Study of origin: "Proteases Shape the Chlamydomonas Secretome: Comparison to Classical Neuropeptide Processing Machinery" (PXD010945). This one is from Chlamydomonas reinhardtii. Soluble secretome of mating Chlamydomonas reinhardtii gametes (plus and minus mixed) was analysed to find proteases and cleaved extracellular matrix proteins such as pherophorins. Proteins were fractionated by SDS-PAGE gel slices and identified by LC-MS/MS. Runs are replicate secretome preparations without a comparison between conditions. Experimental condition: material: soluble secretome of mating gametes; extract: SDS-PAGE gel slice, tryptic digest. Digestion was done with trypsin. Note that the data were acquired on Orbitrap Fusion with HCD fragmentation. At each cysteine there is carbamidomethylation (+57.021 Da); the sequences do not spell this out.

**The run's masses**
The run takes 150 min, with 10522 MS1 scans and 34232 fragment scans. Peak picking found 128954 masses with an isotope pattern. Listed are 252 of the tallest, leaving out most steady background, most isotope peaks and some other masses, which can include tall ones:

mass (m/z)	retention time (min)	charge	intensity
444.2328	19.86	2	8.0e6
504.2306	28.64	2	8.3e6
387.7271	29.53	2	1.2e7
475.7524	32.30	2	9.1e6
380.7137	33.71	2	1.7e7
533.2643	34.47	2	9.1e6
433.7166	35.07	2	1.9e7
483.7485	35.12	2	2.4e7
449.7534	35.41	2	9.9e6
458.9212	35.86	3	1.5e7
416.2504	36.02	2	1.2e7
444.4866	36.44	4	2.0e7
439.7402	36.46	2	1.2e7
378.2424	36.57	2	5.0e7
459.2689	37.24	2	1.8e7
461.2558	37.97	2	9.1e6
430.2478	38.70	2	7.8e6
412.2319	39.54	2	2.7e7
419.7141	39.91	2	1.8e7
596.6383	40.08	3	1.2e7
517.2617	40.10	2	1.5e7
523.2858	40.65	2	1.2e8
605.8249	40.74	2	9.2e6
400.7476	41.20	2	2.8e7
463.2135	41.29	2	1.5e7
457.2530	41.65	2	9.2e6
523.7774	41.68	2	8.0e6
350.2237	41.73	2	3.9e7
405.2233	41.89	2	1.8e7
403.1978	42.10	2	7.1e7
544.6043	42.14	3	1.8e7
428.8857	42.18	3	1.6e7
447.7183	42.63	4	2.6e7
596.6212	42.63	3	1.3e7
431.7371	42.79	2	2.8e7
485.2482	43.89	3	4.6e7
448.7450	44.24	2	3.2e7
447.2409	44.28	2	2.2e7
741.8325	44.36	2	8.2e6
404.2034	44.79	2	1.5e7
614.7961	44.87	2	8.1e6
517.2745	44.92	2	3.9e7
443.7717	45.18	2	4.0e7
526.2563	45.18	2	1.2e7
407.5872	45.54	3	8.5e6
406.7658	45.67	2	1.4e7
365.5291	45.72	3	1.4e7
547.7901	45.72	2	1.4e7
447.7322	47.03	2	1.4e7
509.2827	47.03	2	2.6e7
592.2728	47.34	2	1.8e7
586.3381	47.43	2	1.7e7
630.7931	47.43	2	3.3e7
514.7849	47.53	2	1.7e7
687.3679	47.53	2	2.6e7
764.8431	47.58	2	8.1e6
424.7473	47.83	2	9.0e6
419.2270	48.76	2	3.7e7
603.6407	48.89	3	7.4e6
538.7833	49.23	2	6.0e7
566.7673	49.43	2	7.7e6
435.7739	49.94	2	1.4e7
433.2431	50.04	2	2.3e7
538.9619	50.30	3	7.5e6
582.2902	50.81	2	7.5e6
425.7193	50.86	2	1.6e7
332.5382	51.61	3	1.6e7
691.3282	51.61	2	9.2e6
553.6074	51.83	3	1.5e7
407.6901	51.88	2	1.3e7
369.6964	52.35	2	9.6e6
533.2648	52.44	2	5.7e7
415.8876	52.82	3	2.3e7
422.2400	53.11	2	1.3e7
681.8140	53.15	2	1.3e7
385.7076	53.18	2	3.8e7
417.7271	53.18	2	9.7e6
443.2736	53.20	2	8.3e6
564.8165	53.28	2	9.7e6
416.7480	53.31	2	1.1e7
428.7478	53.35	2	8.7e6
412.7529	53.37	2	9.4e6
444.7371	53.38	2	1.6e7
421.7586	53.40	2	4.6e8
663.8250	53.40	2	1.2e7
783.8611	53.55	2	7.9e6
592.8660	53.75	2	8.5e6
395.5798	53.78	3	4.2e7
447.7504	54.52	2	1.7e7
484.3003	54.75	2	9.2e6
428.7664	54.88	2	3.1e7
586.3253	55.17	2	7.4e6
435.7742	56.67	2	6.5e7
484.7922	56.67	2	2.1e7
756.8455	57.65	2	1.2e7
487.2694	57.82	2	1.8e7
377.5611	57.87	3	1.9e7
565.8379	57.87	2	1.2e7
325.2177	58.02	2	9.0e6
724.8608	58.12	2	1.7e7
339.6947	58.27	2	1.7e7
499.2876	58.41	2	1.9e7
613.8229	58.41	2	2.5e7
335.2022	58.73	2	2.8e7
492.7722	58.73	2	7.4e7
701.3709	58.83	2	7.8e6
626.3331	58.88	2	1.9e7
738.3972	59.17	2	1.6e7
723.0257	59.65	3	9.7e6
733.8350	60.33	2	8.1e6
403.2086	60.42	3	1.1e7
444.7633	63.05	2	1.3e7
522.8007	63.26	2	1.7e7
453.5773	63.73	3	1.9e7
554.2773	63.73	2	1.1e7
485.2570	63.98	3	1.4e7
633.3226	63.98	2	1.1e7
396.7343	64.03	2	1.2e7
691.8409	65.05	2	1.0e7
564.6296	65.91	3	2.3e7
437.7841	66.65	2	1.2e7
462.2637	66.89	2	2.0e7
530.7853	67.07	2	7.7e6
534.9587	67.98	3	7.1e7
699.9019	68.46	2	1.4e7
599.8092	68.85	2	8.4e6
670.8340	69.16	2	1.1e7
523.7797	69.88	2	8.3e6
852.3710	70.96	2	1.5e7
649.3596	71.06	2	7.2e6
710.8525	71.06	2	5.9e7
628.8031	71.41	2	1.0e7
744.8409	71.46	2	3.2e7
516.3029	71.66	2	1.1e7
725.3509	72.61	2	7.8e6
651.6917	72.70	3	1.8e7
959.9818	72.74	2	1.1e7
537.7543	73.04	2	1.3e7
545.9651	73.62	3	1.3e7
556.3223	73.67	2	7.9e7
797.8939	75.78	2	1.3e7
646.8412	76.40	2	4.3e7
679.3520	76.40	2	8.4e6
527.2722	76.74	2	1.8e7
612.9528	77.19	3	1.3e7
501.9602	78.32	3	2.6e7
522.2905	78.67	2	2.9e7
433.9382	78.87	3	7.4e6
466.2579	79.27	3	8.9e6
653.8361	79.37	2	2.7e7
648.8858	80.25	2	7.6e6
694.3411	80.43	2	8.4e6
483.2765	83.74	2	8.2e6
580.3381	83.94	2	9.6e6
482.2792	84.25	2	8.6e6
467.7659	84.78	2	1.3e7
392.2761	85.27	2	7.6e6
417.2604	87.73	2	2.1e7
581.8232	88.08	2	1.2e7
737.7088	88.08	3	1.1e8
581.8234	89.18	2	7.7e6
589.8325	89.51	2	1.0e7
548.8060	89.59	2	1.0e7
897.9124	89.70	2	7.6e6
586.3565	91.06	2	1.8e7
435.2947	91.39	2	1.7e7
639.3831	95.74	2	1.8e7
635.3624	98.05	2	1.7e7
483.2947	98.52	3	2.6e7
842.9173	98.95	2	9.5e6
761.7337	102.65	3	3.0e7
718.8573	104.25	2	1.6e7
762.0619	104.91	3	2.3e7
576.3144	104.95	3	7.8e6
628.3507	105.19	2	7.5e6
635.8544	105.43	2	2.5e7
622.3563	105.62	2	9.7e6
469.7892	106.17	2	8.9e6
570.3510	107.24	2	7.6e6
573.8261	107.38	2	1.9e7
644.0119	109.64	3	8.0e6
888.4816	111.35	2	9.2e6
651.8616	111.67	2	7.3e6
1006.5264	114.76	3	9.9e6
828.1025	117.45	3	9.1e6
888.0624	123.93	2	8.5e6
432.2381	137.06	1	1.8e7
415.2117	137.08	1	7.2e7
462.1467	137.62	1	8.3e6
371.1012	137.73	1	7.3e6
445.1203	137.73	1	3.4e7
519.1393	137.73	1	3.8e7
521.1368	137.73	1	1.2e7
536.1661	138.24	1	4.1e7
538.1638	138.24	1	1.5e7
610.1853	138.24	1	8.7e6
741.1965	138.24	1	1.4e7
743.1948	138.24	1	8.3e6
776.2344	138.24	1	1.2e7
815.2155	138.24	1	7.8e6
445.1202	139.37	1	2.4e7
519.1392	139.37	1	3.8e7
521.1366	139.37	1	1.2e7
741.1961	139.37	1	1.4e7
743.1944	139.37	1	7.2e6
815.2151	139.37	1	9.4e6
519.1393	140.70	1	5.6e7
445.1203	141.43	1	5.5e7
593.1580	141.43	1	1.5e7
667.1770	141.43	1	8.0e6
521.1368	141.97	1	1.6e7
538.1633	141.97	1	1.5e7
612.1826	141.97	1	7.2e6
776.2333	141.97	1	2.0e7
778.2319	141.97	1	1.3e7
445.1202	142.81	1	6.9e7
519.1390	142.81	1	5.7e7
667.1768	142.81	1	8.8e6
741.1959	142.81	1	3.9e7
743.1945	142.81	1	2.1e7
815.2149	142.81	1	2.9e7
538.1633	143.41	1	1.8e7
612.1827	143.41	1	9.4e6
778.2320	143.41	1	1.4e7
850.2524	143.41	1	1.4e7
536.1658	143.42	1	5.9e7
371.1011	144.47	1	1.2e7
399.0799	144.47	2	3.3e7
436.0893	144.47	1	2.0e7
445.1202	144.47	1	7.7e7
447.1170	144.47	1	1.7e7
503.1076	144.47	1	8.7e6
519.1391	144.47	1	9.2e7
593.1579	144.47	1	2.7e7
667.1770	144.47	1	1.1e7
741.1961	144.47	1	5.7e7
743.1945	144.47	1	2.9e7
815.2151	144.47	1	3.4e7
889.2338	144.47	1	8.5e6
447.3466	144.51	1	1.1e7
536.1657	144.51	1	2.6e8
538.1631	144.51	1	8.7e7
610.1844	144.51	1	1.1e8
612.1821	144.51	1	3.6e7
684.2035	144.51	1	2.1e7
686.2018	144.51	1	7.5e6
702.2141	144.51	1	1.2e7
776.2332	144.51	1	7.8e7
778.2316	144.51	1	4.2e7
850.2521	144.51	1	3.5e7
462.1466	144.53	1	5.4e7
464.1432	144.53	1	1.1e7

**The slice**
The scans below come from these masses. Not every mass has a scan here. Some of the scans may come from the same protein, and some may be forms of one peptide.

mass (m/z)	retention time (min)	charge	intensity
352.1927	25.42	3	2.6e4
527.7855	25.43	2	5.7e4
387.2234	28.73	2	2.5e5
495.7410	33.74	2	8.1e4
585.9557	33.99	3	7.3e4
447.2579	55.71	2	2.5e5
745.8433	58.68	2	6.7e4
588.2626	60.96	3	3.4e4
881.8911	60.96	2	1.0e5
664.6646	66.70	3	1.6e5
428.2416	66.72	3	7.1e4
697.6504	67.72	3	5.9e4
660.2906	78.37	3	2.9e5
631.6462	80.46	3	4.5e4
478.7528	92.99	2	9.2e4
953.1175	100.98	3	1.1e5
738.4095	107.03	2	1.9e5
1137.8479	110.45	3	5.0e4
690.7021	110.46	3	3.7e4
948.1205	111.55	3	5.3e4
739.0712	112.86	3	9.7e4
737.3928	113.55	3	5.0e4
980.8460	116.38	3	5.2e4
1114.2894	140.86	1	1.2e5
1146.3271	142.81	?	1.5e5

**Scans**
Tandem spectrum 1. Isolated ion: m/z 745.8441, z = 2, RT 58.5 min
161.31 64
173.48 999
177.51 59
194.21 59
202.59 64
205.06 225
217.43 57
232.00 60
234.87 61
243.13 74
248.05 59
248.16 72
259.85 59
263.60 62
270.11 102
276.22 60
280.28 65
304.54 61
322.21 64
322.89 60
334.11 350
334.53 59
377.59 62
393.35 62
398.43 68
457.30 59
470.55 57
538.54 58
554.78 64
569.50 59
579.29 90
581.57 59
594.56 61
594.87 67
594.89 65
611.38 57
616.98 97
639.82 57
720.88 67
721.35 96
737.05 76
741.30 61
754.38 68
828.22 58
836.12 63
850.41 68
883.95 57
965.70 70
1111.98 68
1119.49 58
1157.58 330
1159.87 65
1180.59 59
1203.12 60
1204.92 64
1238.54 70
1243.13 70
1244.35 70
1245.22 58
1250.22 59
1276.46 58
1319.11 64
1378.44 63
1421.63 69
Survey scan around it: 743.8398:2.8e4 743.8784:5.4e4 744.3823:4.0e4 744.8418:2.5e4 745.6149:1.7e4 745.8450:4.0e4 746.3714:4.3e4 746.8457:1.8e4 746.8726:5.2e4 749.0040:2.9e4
Peak assignments: 1157.58: y11, 579.29: y11++, 205.06: b2 +M(+15.99)G, 334.11: b3 +E, 270.11: b3-CH4SO
Assignment: M(+15.99)GEPDADLNALSNK (prob. 60%) / something else (prob. 40%)
Protein: ABC transporter domain-containing protein (CHLRE_07g335400v5, A8JCJ9), if the peptide is right

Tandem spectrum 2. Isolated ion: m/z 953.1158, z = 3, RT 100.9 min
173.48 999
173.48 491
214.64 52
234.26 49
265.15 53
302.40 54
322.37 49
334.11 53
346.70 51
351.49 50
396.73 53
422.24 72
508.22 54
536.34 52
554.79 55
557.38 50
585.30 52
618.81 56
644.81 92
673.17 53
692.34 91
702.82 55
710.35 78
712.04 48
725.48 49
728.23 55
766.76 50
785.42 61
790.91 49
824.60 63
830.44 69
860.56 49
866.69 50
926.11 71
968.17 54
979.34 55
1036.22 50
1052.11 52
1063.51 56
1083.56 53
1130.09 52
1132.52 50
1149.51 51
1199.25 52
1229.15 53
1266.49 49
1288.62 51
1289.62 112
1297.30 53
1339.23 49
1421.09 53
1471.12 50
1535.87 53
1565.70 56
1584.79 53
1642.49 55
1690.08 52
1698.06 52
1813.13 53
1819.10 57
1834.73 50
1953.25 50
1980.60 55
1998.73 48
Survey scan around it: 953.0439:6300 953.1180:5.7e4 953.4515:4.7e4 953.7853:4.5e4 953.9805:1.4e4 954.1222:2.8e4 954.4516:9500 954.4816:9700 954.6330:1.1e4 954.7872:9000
Peak assignments: 422.24: y4, 585.30: y5 +Y, 785.42: y7 +SL, 1063.51: y9 +YD, 1288.62: y11 +PQ, 644.81: y11++, 710.35: b7, 618.81: b12++, 692.34: b7-H2O
Assignment: IHTDGSVVNLAEAM(+15.99)DPQYDSLYAGFK (prob. 90%)
Protein: Sulfatase N-terminal domain-containing protein (CHLRE_04g226550v5, A0A2K3DUP3)

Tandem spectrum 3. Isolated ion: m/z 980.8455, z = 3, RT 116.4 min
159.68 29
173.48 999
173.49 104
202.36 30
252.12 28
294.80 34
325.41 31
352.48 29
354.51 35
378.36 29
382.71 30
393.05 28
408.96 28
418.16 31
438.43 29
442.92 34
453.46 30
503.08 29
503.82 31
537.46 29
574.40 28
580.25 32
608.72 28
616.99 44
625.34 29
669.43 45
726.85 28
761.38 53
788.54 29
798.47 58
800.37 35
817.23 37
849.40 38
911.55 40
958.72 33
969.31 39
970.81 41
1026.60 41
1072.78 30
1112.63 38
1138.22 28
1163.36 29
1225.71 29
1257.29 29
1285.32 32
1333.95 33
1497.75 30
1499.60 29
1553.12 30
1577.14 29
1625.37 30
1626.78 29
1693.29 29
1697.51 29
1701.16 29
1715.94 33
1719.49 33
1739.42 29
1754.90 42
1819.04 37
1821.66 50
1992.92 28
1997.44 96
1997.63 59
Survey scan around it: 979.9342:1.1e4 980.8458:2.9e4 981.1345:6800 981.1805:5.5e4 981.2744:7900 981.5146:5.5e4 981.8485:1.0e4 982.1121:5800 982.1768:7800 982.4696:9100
Peak assignments: 669.43: y7, 798.47: y8 +E, 911.55: y9 +I, 1112.63: y11 +SN, 1225.71: y12 +L, 761.38: b7
Assignment: VGYLAQEPELNDGETVLSNIEPALAAVK (prob. 60%) / something else (prob. 40%)
Protein: ABC transporter domain-containing protein (CHLRE_07g335400v5, A8JCJ9), if the peptide is right

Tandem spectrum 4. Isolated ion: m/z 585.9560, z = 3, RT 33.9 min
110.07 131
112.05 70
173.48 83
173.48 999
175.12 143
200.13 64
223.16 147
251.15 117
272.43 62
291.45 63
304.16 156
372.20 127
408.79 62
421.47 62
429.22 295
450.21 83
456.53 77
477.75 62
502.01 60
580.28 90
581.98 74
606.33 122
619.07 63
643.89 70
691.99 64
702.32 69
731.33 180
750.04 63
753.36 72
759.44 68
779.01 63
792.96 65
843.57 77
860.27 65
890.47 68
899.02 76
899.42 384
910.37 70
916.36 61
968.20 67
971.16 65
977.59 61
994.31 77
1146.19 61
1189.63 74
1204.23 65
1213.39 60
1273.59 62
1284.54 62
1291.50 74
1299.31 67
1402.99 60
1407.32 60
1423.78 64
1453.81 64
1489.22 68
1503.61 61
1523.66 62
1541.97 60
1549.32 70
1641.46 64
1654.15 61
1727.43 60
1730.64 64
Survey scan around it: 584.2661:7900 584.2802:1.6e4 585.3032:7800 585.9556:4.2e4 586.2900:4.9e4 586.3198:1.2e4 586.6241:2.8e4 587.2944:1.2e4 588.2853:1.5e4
Peak assignments: 175.12: y1 +R, 304.16: y2 +E, 731.33: y7, 899.42: y9 +PA, 450.21: y9++, 753.36: y14++, 251.15: b2 +HI, 606.33: b5 +NLQ, 372.20: b6++ +H, 429.22: b7++ +N, 477.75: b8++ +P, 223.16: a2, 580.28: parent-NH3+++, 110.07: immonium H
Assignment: HINLQHNPAGPGTDER (prob. 99%)
Protein: Uncharacterized protein (CHLRE_08g385450v5, A8IYY6)

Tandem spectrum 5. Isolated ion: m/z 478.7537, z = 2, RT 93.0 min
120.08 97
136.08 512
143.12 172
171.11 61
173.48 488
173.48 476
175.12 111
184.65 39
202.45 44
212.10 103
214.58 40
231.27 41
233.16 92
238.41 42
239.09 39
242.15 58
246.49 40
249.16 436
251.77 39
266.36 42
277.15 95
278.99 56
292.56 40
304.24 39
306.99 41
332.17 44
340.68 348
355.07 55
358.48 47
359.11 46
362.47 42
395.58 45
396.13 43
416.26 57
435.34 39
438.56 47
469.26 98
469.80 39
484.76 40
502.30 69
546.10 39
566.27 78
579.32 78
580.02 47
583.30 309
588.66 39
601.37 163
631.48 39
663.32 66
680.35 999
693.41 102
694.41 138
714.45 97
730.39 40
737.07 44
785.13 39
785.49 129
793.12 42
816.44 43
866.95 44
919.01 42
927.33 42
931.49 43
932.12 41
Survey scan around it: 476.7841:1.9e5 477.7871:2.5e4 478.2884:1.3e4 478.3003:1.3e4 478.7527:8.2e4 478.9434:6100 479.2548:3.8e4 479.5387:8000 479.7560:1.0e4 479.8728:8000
Peak assignments: 175.12: y1 +R, 469.26: y3 +FF, 583.30: y4 +N, 680.35: y5 +P, 340.68: y5++, 277.15: b2 +YL, 566.27: y4-NH3, 663.32: y5-NH3, 332.17: y5-NH3++, 249.16: a2, 212.10: int PN, 120.08: immonium F, 136.08: immonium Y
Assignment: YLPNFFR (prob. 98%)
Protein: tRNA (guanine-N(7)-)-methyltransferase (CHLRE_07g314550v5, A0A2K3DIL4)

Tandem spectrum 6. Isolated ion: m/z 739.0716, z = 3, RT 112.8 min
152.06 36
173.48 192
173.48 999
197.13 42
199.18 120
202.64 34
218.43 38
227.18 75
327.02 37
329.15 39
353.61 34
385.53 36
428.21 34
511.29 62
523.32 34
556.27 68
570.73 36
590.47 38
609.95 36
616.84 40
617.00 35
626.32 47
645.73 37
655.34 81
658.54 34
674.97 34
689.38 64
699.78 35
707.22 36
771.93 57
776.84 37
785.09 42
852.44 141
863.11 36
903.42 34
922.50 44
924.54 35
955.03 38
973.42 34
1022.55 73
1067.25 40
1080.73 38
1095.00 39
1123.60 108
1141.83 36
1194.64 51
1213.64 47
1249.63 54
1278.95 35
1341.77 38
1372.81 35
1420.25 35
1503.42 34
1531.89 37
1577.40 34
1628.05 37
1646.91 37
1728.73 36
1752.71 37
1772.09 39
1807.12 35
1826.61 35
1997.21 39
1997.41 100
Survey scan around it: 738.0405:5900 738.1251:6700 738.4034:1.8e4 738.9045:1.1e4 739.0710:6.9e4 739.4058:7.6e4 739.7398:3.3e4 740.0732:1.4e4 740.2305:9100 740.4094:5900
Peak assignments: 689.38: y6, 852.44: y7 +Y, 1022.55: y9 +GI, 1123.60: y10 +T, 1194.64: y11 +A, 428.21: b5, 556.27: b7 +GA, 655.34: b8 +V, 922.50: b11 +PVA, 771.93: y15-H2O++
Assignment: AAVDAGAVPVAVATGIYTAEQLK (prob. 90%)
Protein: Halo-acid dehalogenase-like hydrolase (HDH1, Q4KX33)

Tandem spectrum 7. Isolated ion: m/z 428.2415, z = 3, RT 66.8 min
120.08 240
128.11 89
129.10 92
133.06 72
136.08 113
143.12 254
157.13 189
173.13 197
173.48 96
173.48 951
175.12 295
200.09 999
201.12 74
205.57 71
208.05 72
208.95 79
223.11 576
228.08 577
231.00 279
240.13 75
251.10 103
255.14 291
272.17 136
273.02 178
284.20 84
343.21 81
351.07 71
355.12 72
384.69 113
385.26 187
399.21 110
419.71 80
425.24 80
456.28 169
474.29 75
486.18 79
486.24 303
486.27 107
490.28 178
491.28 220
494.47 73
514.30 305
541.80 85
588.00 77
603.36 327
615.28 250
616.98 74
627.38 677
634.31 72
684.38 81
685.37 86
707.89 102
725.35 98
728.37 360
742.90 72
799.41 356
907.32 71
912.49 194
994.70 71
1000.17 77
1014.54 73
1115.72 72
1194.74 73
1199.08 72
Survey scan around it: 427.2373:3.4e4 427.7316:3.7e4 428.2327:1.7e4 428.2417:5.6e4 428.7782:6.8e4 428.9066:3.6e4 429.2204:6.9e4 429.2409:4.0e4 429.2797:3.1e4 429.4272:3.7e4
Peak assignments: 175.12: y1 +R, 399.21: y3 +SH, 486.24: y4 +S, 615.28: y5 +E, 728.37: y6 +L, 799.41: y7 +A, 912.49: y8 +L, 541.80: y10++ +GI, 201.12: b2 +VT, 240.13: b3-H2O, 173.13: a2
Assignment: VTGILALESSHR (prob. 99%)
Protein: Uncharacterized protein (CHLRE_08g385450v5, A8IYY6)

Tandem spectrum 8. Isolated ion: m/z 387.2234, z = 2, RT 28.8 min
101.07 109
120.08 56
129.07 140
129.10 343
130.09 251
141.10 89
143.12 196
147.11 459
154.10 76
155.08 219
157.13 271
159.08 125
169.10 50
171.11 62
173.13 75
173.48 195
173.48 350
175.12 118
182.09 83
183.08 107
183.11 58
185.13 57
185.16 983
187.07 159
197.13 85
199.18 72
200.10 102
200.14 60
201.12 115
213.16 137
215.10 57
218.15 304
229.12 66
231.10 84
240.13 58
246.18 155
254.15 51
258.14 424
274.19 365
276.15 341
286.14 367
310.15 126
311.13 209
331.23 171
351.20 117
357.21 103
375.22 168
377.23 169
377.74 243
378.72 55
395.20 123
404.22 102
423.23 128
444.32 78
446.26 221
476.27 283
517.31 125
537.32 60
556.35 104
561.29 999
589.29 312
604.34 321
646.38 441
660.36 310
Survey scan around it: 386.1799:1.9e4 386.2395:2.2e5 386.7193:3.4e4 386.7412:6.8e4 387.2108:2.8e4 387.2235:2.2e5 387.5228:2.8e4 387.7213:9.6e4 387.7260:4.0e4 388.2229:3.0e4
Peak assignments: 147.11: y1 +K, 276.15: y2 +E, 375.22: y3 +V, 446.26: y4 +A, 561.29: y5 +D, 660.36: y6 +V, 213.16: b2 +LV, 129.10: y1-H2O, 130.09: y1-NH3, 258.14: y2-H2O, 357.21: y3-H2O, 185.16: a2, 286.14: int VDA
Assignment: LVDAVEK (prob. 99%)
Protein: Thioredoxin domain-containing protein (CHLRE_02g094100v5, A8I9L1)

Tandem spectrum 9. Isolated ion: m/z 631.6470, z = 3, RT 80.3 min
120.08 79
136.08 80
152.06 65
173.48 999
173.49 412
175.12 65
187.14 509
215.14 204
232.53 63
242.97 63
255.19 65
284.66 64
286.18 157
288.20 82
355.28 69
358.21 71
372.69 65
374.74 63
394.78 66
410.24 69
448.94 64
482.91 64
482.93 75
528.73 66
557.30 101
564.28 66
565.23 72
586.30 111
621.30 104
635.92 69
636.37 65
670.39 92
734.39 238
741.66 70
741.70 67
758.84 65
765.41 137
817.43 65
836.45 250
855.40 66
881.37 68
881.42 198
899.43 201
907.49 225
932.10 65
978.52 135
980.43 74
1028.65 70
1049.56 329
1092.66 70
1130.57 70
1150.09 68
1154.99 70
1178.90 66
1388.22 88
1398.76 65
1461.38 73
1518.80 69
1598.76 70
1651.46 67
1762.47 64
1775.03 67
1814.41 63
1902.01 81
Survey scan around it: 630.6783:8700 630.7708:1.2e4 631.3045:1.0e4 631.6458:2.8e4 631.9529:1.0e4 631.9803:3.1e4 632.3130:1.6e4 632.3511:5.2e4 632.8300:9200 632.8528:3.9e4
Peak assignments: 175.12: y1 +R, 288.20: y2 +I, 564.28: y4 +M(+15.99)E, 621.30: y5 +G, 734.39: y6 +L, 881.42: y7 +M(+15.99), 286.18: b3 +LAT, 586.30: b5 +HY, 899.43: b8 +PDT, 557.30: y5-CH4SO, 670.39: y6-CH4SO, 817.43: y7-CH4SO, 136.08: immonium Y
Assignment: LATHYPDTLM(+15.99)LGM(+15.99)EIR (prob. 99%)
Protein: tRNA (guanine-N(7)-)-methyltransferase (CHLRE_07g314550v5, A0A2K3DIL4)
Further peaks fit a co-eluting peptide: TLAAAAEYAALAK (2+), giving 215.14: b2, 636.37: y6, 765.41: y7, 836.45: y8, 907.49: y9, 978.52: y10, 1049.56: y11

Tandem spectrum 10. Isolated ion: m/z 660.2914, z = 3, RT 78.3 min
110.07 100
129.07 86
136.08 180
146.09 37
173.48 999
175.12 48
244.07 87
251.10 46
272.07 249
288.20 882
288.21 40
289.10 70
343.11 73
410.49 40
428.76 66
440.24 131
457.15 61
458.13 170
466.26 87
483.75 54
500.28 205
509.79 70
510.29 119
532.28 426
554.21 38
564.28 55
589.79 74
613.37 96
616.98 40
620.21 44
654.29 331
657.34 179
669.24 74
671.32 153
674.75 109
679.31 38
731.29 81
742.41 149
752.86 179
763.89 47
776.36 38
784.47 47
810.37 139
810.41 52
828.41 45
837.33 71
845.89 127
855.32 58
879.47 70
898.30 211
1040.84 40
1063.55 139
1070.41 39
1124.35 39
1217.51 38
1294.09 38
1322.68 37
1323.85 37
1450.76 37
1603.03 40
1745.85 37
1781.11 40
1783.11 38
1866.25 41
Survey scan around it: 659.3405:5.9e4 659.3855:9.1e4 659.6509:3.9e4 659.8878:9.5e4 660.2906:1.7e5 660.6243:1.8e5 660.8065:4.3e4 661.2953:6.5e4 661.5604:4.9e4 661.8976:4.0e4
Peak assignments: 175.12: y1 +R, 288.20: y2 +L, 500.28: y4 +PD, 613.37: y5 +I, 742.41: y6 +E, 879.47: y7 +H, 440.24: y7++, 483.75: y8++ +S, 1063.55: y9 +P, 532.28: y9++, 589.79: y10++ +D, 671.32: y11++ +Y, 752.86: y12++ +Y, 810.37: y13++ +D, 845.89: y14++ +A, 289.10: b2 +QC, 272.07: b2-NH3, 343.11: b3-NH3, 457.15: b4-H2O, 458.13: b4-NH3, 620.21: b5-H2O, 898.30: b7-H2O, 674.75: b11-H2O++, 731.29: b12-H2O++, 837.33: b14-H2O++, 654.29: parent-H2O+++, 564.28: int PSHEI, 110.07: immonium H, 136.08: immonium Y
Assignment: QCADYYDPSHEIPDLR (prob. 99%)
Protein: Sulfatase N-terminal domain-containing protein (CHLRE_04g226550v5, A0A2K3DUP3)

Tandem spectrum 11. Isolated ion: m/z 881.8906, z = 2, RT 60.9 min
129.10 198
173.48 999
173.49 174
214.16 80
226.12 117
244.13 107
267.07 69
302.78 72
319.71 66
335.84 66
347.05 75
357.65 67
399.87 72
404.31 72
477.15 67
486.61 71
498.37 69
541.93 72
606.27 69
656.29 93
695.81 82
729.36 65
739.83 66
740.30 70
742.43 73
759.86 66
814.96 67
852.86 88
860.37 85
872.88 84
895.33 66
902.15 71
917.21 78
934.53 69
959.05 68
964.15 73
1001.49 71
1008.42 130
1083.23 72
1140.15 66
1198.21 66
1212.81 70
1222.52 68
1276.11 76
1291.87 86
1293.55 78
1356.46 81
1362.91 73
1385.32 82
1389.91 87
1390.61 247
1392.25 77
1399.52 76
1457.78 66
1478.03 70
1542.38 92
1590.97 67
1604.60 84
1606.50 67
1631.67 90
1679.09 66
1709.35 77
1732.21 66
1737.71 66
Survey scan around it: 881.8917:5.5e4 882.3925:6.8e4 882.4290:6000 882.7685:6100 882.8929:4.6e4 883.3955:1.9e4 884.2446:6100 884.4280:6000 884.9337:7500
Peak assignments: 606.27: y5, 895.33: y7 +CE, 1008.42: y8 +I, 1222.52: y10 +DV, 1293.55: y11 +A, 1390.61: y12 +P, 695.81: y12++, 759.86: y13++ +K, 656.29: b6, 872.88: parent-H2O++
Assignment: (+42.01)-SDKPADVICEGDVCR (prob. 99%)
Protein: Thioredoxin domain-containing protein (CHLRE_02g094100v5, A8I9L1)

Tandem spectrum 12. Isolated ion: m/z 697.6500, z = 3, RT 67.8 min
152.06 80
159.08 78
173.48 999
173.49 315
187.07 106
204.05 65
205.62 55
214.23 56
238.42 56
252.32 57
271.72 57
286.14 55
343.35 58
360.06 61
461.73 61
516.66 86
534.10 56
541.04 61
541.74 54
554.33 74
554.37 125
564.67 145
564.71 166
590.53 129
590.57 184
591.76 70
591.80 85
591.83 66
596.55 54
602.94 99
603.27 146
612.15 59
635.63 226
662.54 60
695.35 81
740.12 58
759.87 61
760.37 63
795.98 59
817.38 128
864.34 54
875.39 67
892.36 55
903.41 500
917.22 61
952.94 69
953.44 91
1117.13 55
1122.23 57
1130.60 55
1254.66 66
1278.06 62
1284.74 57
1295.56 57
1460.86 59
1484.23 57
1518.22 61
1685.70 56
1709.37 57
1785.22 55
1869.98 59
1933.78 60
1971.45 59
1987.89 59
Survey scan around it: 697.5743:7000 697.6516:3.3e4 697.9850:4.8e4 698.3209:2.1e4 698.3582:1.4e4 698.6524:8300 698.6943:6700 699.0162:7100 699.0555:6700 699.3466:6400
Peak assignments: 695.35: y10++, 759.87: y11++ +E, 817.38: y12++ +D, 903.41: y14++ +GD, 952.94: y15++ +V, 635.63: y15+++, 187.07: b2 +DA, 286.14: b3 +V, 159.08: a2, 760.37: y11++ isotope, 953.44: y15++ isotope
Assignment: DAVGDDEKCENFPWRPR (prob. 90%)
Protein: Thioredoxin domain-containing protein (CHLRE_02g094100v5, A8I9L1)

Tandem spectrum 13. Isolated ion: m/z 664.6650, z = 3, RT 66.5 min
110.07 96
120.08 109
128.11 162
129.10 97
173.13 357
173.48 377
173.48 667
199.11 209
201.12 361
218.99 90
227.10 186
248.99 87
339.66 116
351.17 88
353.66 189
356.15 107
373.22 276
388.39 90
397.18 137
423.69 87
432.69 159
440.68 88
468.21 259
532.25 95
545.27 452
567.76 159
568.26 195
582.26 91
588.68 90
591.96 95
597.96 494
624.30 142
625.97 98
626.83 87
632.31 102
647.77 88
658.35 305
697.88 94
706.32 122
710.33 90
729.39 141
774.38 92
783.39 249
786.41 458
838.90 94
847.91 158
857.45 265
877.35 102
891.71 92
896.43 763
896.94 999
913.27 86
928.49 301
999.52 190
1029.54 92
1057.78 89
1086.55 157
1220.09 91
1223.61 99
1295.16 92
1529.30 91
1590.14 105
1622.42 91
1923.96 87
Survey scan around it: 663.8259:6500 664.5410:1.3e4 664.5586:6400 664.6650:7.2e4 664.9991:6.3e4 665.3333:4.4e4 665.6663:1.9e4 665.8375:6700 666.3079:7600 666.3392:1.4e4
Peak assignments: 373.22: y3 +TPR, 545.27: y5 +GD, 658.35: y6 +L, 729.39: y7 +A, 786.41: y8 +G, 857.45: y9 +A, 928.49: y10 +A, 999.52: y11 +A, 1086.55: y12 +S, 1223.61: y13 +H, 783.39: y17++, 847.91: y18++ +E, 896.43: y19++ +P, 597.96: y19+++, 201.12: b2 +VT, 632.31: b14++, 774.38: y17-H2O++, 838.90: y18-H2O++, 173.13: a2, 199.11: int TP, 227.10: int PE, 356.15: int PEE, 110.07: immonium H, 896.94: y19++ isotope
Assignment: VTPEEAAAHSAAAGALGDTPR (prob. 99%)
Protein: Thioredoxin domain-containing protein (CHLRE_02g094100v5, A8I9L1)

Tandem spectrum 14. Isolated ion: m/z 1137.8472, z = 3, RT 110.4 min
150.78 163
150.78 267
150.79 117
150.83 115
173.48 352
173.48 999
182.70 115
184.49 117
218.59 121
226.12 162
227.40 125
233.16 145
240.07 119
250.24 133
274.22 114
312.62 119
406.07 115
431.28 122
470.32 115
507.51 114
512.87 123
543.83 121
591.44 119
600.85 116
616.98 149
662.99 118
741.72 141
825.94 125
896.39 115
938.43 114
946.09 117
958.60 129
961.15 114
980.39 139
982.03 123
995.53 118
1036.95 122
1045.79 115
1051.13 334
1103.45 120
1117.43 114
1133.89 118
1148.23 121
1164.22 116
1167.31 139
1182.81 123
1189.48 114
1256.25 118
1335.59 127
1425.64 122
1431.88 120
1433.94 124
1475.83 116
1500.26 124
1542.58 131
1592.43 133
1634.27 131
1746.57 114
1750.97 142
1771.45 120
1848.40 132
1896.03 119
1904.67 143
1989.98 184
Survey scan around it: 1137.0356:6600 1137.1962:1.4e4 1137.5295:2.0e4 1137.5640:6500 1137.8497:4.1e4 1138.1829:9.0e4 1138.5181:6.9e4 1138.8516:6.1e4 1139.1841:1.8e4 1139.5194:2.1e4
Peak assignments: no ion series assigned
Assignment: no confident match

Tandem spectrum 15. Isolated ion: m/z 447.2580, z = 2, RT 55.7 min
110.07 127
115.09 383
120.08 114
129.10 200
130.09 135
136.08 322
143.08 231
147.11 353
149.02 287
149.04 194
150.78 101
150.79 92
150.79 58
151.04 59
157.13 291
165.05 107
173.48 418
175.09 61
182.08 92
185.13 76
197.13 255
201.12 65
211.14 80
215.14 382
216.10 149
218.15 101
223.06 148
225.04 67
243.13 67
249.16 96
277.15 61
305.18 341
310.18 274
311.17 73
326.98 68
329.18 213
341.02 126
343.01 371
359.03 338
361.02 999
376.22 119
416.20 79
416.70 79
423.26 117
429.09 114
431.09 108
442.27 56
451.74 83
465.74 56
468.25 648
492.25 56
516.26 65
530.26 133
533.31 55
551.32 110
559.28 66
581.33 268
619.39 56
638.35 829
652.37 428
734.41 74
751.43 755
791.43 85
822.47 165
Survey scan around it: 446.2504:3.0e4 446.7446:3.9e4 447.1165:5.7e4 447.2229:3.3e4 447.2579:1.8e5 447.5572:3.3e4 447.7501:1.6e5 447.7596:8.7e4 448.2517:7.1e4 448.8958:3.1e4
Peak assignments: 147.11: y1 +K, 310.18: y2 +Y, 423.26: y3 +L, 551.32: y4 +Q, 638.35: y5 +S, 751.43: y6 +L, 376.22: y6++, 822.47: y7 +A, 143.08: b2 +AA, 129.10: y1-H2O, 130.09: y1-NH3, 533.31: y4-H2O, 734.41: y6-NH3, 115.09: a2, 311.17: int LSQ-H2O, 329.18: int LSQ, 442.27: int LSQL, 492.25: int SQLY, 136.08: immonium Y
Assignment: AALSQLYK (prob. 99%)
Protein: Thioredoxin domain-containing protein (CHLRE_02g094100v5, A8I9L1)
Further peaks fit a co-eluting peptide: ELALYSAK (2+), giving 218.15: y2, 243.13: b2, 305.18: y3, 468.25: y4, 581.33: y5, 652.37: y6

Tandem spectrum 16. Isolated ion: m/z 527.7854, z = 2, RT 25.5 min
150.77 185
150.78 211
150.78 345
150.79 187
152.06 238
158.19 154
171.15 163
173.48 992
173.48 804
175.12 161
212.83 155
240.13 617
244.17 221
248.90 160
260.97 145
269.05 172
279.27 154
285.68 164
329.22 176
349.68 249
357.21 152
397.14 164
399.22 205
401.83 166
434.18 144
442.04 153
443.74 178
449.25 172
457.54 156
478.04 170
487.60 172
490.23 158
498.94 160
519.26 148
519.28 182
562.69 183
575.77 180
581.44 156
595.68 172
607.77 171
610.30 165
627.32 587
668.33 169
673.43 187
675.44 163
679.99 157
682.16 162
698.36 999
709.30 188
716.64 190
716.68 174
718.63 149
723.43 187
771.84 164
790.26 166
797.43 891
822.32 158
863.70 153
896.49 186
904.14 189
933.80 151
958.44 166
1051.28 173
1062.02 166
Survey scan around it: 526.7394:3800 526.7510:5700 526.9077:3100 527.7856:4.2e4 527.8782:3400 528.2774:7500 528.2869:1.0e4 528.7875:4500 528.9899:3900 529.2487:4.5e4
Peak assignments: 175.12: y1 +R, 627.32: y5, 698.36: y6 +A, 349.68: y6++, 797.43: y7 +V, 399.22: y7++, 896.49: y8 +V, 357.21: b4, 610.30: y5-NH3, 240.13: b3-H2O, 329.22: a4
Assignment: GTVVAVTHDR (prob. 99%)
Protein: ABC transporter domain-containing protein (CHLRE_07g335400v5, A8JCJ9)

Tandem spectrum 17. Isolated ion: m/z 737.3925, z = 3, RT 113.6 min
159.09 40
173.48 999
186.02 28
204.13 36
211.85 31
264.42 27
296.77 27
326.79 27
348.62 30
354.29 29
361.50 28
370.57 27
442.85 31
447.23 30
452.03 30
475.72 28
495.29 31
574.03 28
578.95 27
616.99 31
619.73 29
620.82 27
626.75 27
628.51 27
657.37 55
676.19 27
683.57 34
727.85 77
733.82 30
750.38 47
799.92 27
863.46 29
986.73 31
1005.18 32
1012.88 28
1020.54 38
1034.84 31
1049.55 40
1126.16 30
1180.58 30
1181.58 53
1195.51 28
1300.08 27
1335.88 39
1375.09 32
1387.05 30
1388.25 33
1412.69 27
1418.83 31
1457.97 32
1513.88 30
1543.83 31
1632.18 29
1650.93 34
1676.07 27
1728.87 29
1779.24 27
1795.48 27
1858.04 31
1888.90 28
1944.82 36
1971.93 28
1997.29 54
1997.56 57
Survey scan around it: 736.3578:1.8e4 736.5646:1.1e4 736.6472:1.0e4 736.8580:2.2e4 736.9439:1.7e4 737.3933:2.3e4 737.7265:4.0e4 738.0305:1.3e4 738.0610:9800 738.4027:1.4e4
Peak assignments: 204.13: y2 +GK, 447.23: y4 +GW, 657.37: y6 +PI, 495.29: b5, 159.09: immonium W
Assignment: ALPNVATCLVTGNLEPIGWGK (prob. 60%) / something else (prob. 40%)
Protein: Halo-acid dehalogenase-like hydrolase (HDH1, Q4KX33), if the peptide is right
Further peaks fit a co-eluting peptide: QYMWLFEEAVR (2+), giving 750.38: y6, 863.46: y7, 1049.55: y8, 1180.58: y9

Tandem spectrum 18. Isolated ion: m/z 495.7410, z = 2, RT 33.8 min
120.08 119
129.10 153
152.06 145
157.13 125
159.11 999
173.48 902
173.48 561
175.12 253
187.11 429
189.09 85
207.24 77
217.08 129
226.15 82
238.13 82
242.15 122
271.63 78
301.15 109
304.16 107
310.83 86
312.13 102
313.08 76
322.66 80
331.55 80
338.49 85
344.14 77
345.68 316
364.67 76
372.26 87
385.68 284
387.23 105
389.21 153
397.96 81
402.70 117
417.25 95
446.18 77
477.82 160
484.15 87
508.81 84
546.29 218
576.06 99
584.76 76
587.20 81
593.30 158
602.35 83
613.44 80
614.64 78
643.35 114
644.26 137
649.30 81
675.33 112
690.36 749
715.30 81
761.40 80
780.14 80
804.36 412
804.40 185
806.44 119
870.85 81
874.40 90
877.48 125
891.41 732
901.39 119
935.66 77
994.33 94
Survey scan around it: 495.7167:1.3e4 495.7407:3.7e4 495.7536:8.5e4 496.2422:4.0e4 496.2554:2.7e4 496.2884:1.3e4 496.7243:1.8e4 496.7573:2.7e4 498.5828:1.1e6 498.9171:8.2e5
Peak assignments: 175.12: y1 +R, 304.16: y2 +E, 417.25: y3 +L, 546.29: y4 +E, 675.33: y5 +E, 804.36: y6 +E, 891.41: y7 +S, 187.11: b2 +VS, 159.11: a2
Assignment: VSEEELER (prob. 99%)
Protein: tRNA (guanine-N(7)-)-methyltransferase (CHLRE_07g314550v5, A0A2K3DIL4)

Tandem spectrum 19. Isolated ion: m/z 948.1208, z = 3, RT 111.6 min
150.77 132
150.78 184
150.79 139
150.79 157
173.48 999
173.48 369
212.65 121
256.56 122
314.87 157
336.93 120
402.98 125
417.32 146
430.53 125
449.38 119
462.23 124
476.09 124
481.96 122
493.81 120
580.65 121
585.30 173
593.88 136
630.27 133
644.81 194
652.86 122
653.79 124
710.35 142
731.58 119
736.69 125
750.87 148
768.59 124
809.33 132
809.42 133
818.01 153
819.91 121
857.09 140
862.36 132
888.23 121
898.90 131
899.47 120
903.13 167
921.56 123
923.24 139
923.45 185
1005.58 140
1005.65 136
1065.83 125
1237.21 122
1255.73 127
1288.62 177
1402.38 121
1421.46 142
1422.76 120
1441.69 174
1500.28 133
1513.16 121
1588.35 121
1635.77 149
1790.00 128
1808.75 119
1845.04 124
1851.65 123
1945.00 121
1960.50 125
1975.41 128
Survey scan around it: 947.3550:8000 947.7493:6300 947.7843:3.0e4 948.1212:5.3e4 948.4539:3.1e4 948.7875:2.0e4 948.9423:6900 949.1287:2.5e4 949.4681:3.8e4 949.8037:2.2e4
Peak assignments: 585.30: y5, 1288.62: y11, 644.81: y11++, 710.35: b7, 809.42: b8 +V, 923.45: b9 +N, 462.23: b9++
Assignment: IHTDGSVVNLAEAMDPQYDSLYAGFK isolated at M+1 (prob. 60%) / something else (prob. 40%)
Protein: Sulfatase N-terminal domain-containing protein (CHLRE_04g226550v5, A0A2K3DUP3), if the peptide is right

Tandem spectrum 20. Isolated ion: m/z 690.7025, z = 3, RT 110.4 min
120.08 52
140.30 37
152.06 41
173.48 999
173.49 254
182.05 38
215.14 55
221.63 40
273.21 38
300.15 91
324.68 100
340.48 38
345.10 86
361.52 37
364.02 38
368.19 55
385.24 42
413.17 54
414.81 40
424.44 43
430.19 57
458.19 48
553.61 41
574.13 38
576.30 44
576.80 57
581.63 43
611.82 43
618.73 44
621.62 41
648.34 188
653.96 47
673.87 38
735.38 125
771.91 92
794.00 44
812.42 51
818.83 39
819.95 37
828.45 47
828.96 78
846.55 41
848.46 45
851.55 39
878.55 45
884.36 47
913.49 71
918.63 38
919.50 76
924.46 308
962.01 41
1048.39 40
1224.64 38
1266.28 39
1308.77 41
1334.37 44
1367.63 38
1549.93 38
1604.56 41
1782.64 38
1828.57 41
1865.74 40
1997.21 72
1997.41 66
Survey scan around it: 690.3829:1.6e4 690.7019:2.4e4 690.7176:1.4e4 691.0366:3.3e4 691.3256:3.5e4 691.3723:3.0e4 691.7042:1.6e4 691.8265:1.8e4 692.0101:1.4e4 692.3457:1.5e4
Peak assignments: 648.34: y6, 324.68: y6++, 735.38: y7 +S, 368.19: y7++, 848.46: y8 +L, 919.50: y9 +A, 913.49: y16++, 962.01: y17++ +P, 812.42: b6, 576.30: b9++ +PLE, 611.82: b10++ +A, 120.08: immonium F, 576.80: b9++ isotope
Assignment: FPWRPQPLEALSPFTAGR (prob. 90%)
Protein: Thioredoxin domain-containing protein (CHLRE_02g094100v5, A8I9L1)

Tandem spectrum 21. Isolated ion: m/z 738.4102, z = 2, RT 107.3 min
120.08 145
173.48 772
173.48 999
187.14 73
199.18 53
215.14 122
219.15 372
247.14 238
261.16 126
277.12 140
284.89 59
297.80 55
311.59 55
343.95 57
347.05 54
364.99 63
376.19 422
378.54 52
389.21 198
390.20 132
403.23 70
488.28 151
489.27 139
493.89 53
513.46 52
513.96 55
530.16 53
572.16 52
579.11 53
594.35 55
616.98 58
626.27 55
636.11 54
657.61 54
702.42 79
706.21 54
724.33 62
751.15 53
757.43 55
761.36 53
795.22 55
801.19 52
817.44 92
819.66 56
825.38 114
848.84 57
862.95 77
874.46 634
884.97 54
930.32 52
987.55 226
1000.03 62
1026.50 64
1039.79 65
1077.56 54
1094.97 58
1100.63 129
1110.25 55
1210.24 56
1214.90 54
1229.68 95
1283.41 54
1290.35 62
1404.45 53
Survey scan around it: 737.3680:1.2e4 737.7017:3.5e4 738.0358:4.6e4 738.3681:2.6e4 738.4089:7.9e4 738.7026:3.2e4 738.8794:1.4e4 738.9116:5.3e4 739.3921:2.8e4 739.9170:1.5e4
Peak assignments: 261.16: y3 +GGK, 389.21: y5 +GA, 488.28: y6 +V, 702.42: y8 +TL, 817.44: y9 +D, 874.46: y10 +G, 987.55: y11 +L, 1100.63: y12 +L, 1229.68: y13 +E, 247.14: b2 +VF, 376.19: b3 +E, 489.27: b4 +L, 219.15: a2, 390.20: int FEL, 120.08: immonium F
Assignment: VFELLGDTLVGAGGK (prob. 99%)
Protein: Thioredoxin domain-containing protein (CHLRE_02g094100v5, A8I9L1)

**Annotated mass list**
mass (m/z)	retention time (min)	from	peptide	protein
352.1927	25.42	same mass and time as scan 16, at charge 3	GTVVAVTHDR	ABC transporter domain-containing protein (A8JCJ9)
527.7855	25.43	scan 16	GTVVAVTHDR	ABC transporter domain-containing protein (A8JCJ9)
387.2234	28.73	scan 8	LVDAVEK	Thioredoxin domain-containing protein (A8I9L1)
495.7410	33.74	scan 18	VSEEELER	tRNA (guanine-N(7)-)-methyltransferase (A0A2K3DIL4)
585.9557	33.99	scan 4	HINLQHNPAGPGTDER	Uncharacterized protein (A8IYY6)
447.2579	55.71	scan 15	AALSQLYK	Thioredoxin domain-containing protein (A8I9L1)
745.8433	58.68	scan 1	M(+15.99)GEPDADLNALSNK (uncertain)	ABC transporter domain-containing protein (A8JCJ9), if the peptide is right
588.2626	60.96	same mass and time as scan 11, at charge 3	(+42.01)-SDKPADVICEGDVCR	Thioredoxin domain-containing protein (A8I9L1)
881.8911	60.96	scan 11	(+42.01)-SDKPADVICEGDVCR	Thioredoxin domain-containing protein (A8I9L1)
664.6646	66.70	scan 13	VTPEEAAAHSAAAGALGDTPR	Thioredoxin domain-containing protein (A8I9L1)
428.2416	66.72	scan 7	VTGILALESSHR	Uncharacterized protein (A8IYY6)
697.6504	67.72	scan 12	DAVGDDEKCENFPWRPR	Thioredoxin domain-containing protein (A8I9L1)
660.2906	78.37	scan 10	QCADYYDPSHEIPDLR	Sulfatase N-terminal domain-containing protein (A0A2K3DUP3)
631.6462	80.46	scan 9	LATHYPDTLM(+15.99)LGM(+15.99)EIR	tRNA (guanine-N(7)-)-methyltransferase (A0A2K3DIL4)
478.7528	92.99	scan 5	YLPNFFR	tRNA (guanine-N(7)-)-methyltransferase (A0A2K3DIL4)
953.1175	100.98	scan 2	IHTDGSVVNLAEAM(+15.99)DPQYDSLYAGFK	Sulfatase N-terminal domain-containing protein (A0A2K3DUP3)
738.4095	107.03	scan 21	VFELLGDTLVGAGGK	Thioredoxin domain-containing protein (A8I9L1)
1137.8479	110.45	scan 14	unknown	-
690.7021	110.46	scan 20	FPWRPQPLEALSPFTAGR	Thioredoxin domain-containing protein (A8I9L1)
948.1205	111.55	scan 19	IHTDGSVVNLAEAMDPQYDSLYAGFK isolated at M+1 (uncertain)	Sulfatase N-terminal domain-containing protein (A0A2K3DUP3), if the peptide is right
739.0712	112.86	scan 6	AAVDAGAVPVAVATGIYTAEQLK	HDH1
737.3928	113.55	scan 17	ALPNVATCLVTGNLEPIGWGK (uncertain)	HDH1, if the peptide is right
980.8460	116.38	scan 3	VGYLAQEPELNDGETVLSNIEPALAAVK (uncertain)	ABC transporter domain-containing protein (A8JCJ9), if the peptide is right
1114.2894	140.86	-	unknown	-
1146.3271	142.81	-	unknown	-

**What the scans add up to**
- Scans 2 and 10: 2 peptides of Sulfatase N-terminal domain-containing protein (CHLRE_04g226550v5, A0A2K3DUP3). These scans cover residues 676-701 and 707-722 of its 736 residues. Scan 19 may belong here too.
- Scans 4 and 7: 2 peptides of Uncharacterized protein (CHLRE_08g385450v5, A8IYY6). These scans cover residues 203-218 and 277-288 of its 395 residues.
- Scans 5, 9 and 18: 3 peptides of tRNA (guanine-N(7)-)-methyltransferase (CHLRE_07g314550v5, A0A2K3DIL4). These scans cover residues 121-136, 171-177 and 247-254 of its 293 residues.
- Scans 8, 11, 12, 13, 15, 20 and 21: 7 peptides of Thioredoxin domain-containing protein (CHLRE_02g094100v5, A8I9L1). These scans cover residues 2-16, 18-53, 138-145, 169-185, 235-241 and 325-342 of its 468 residues.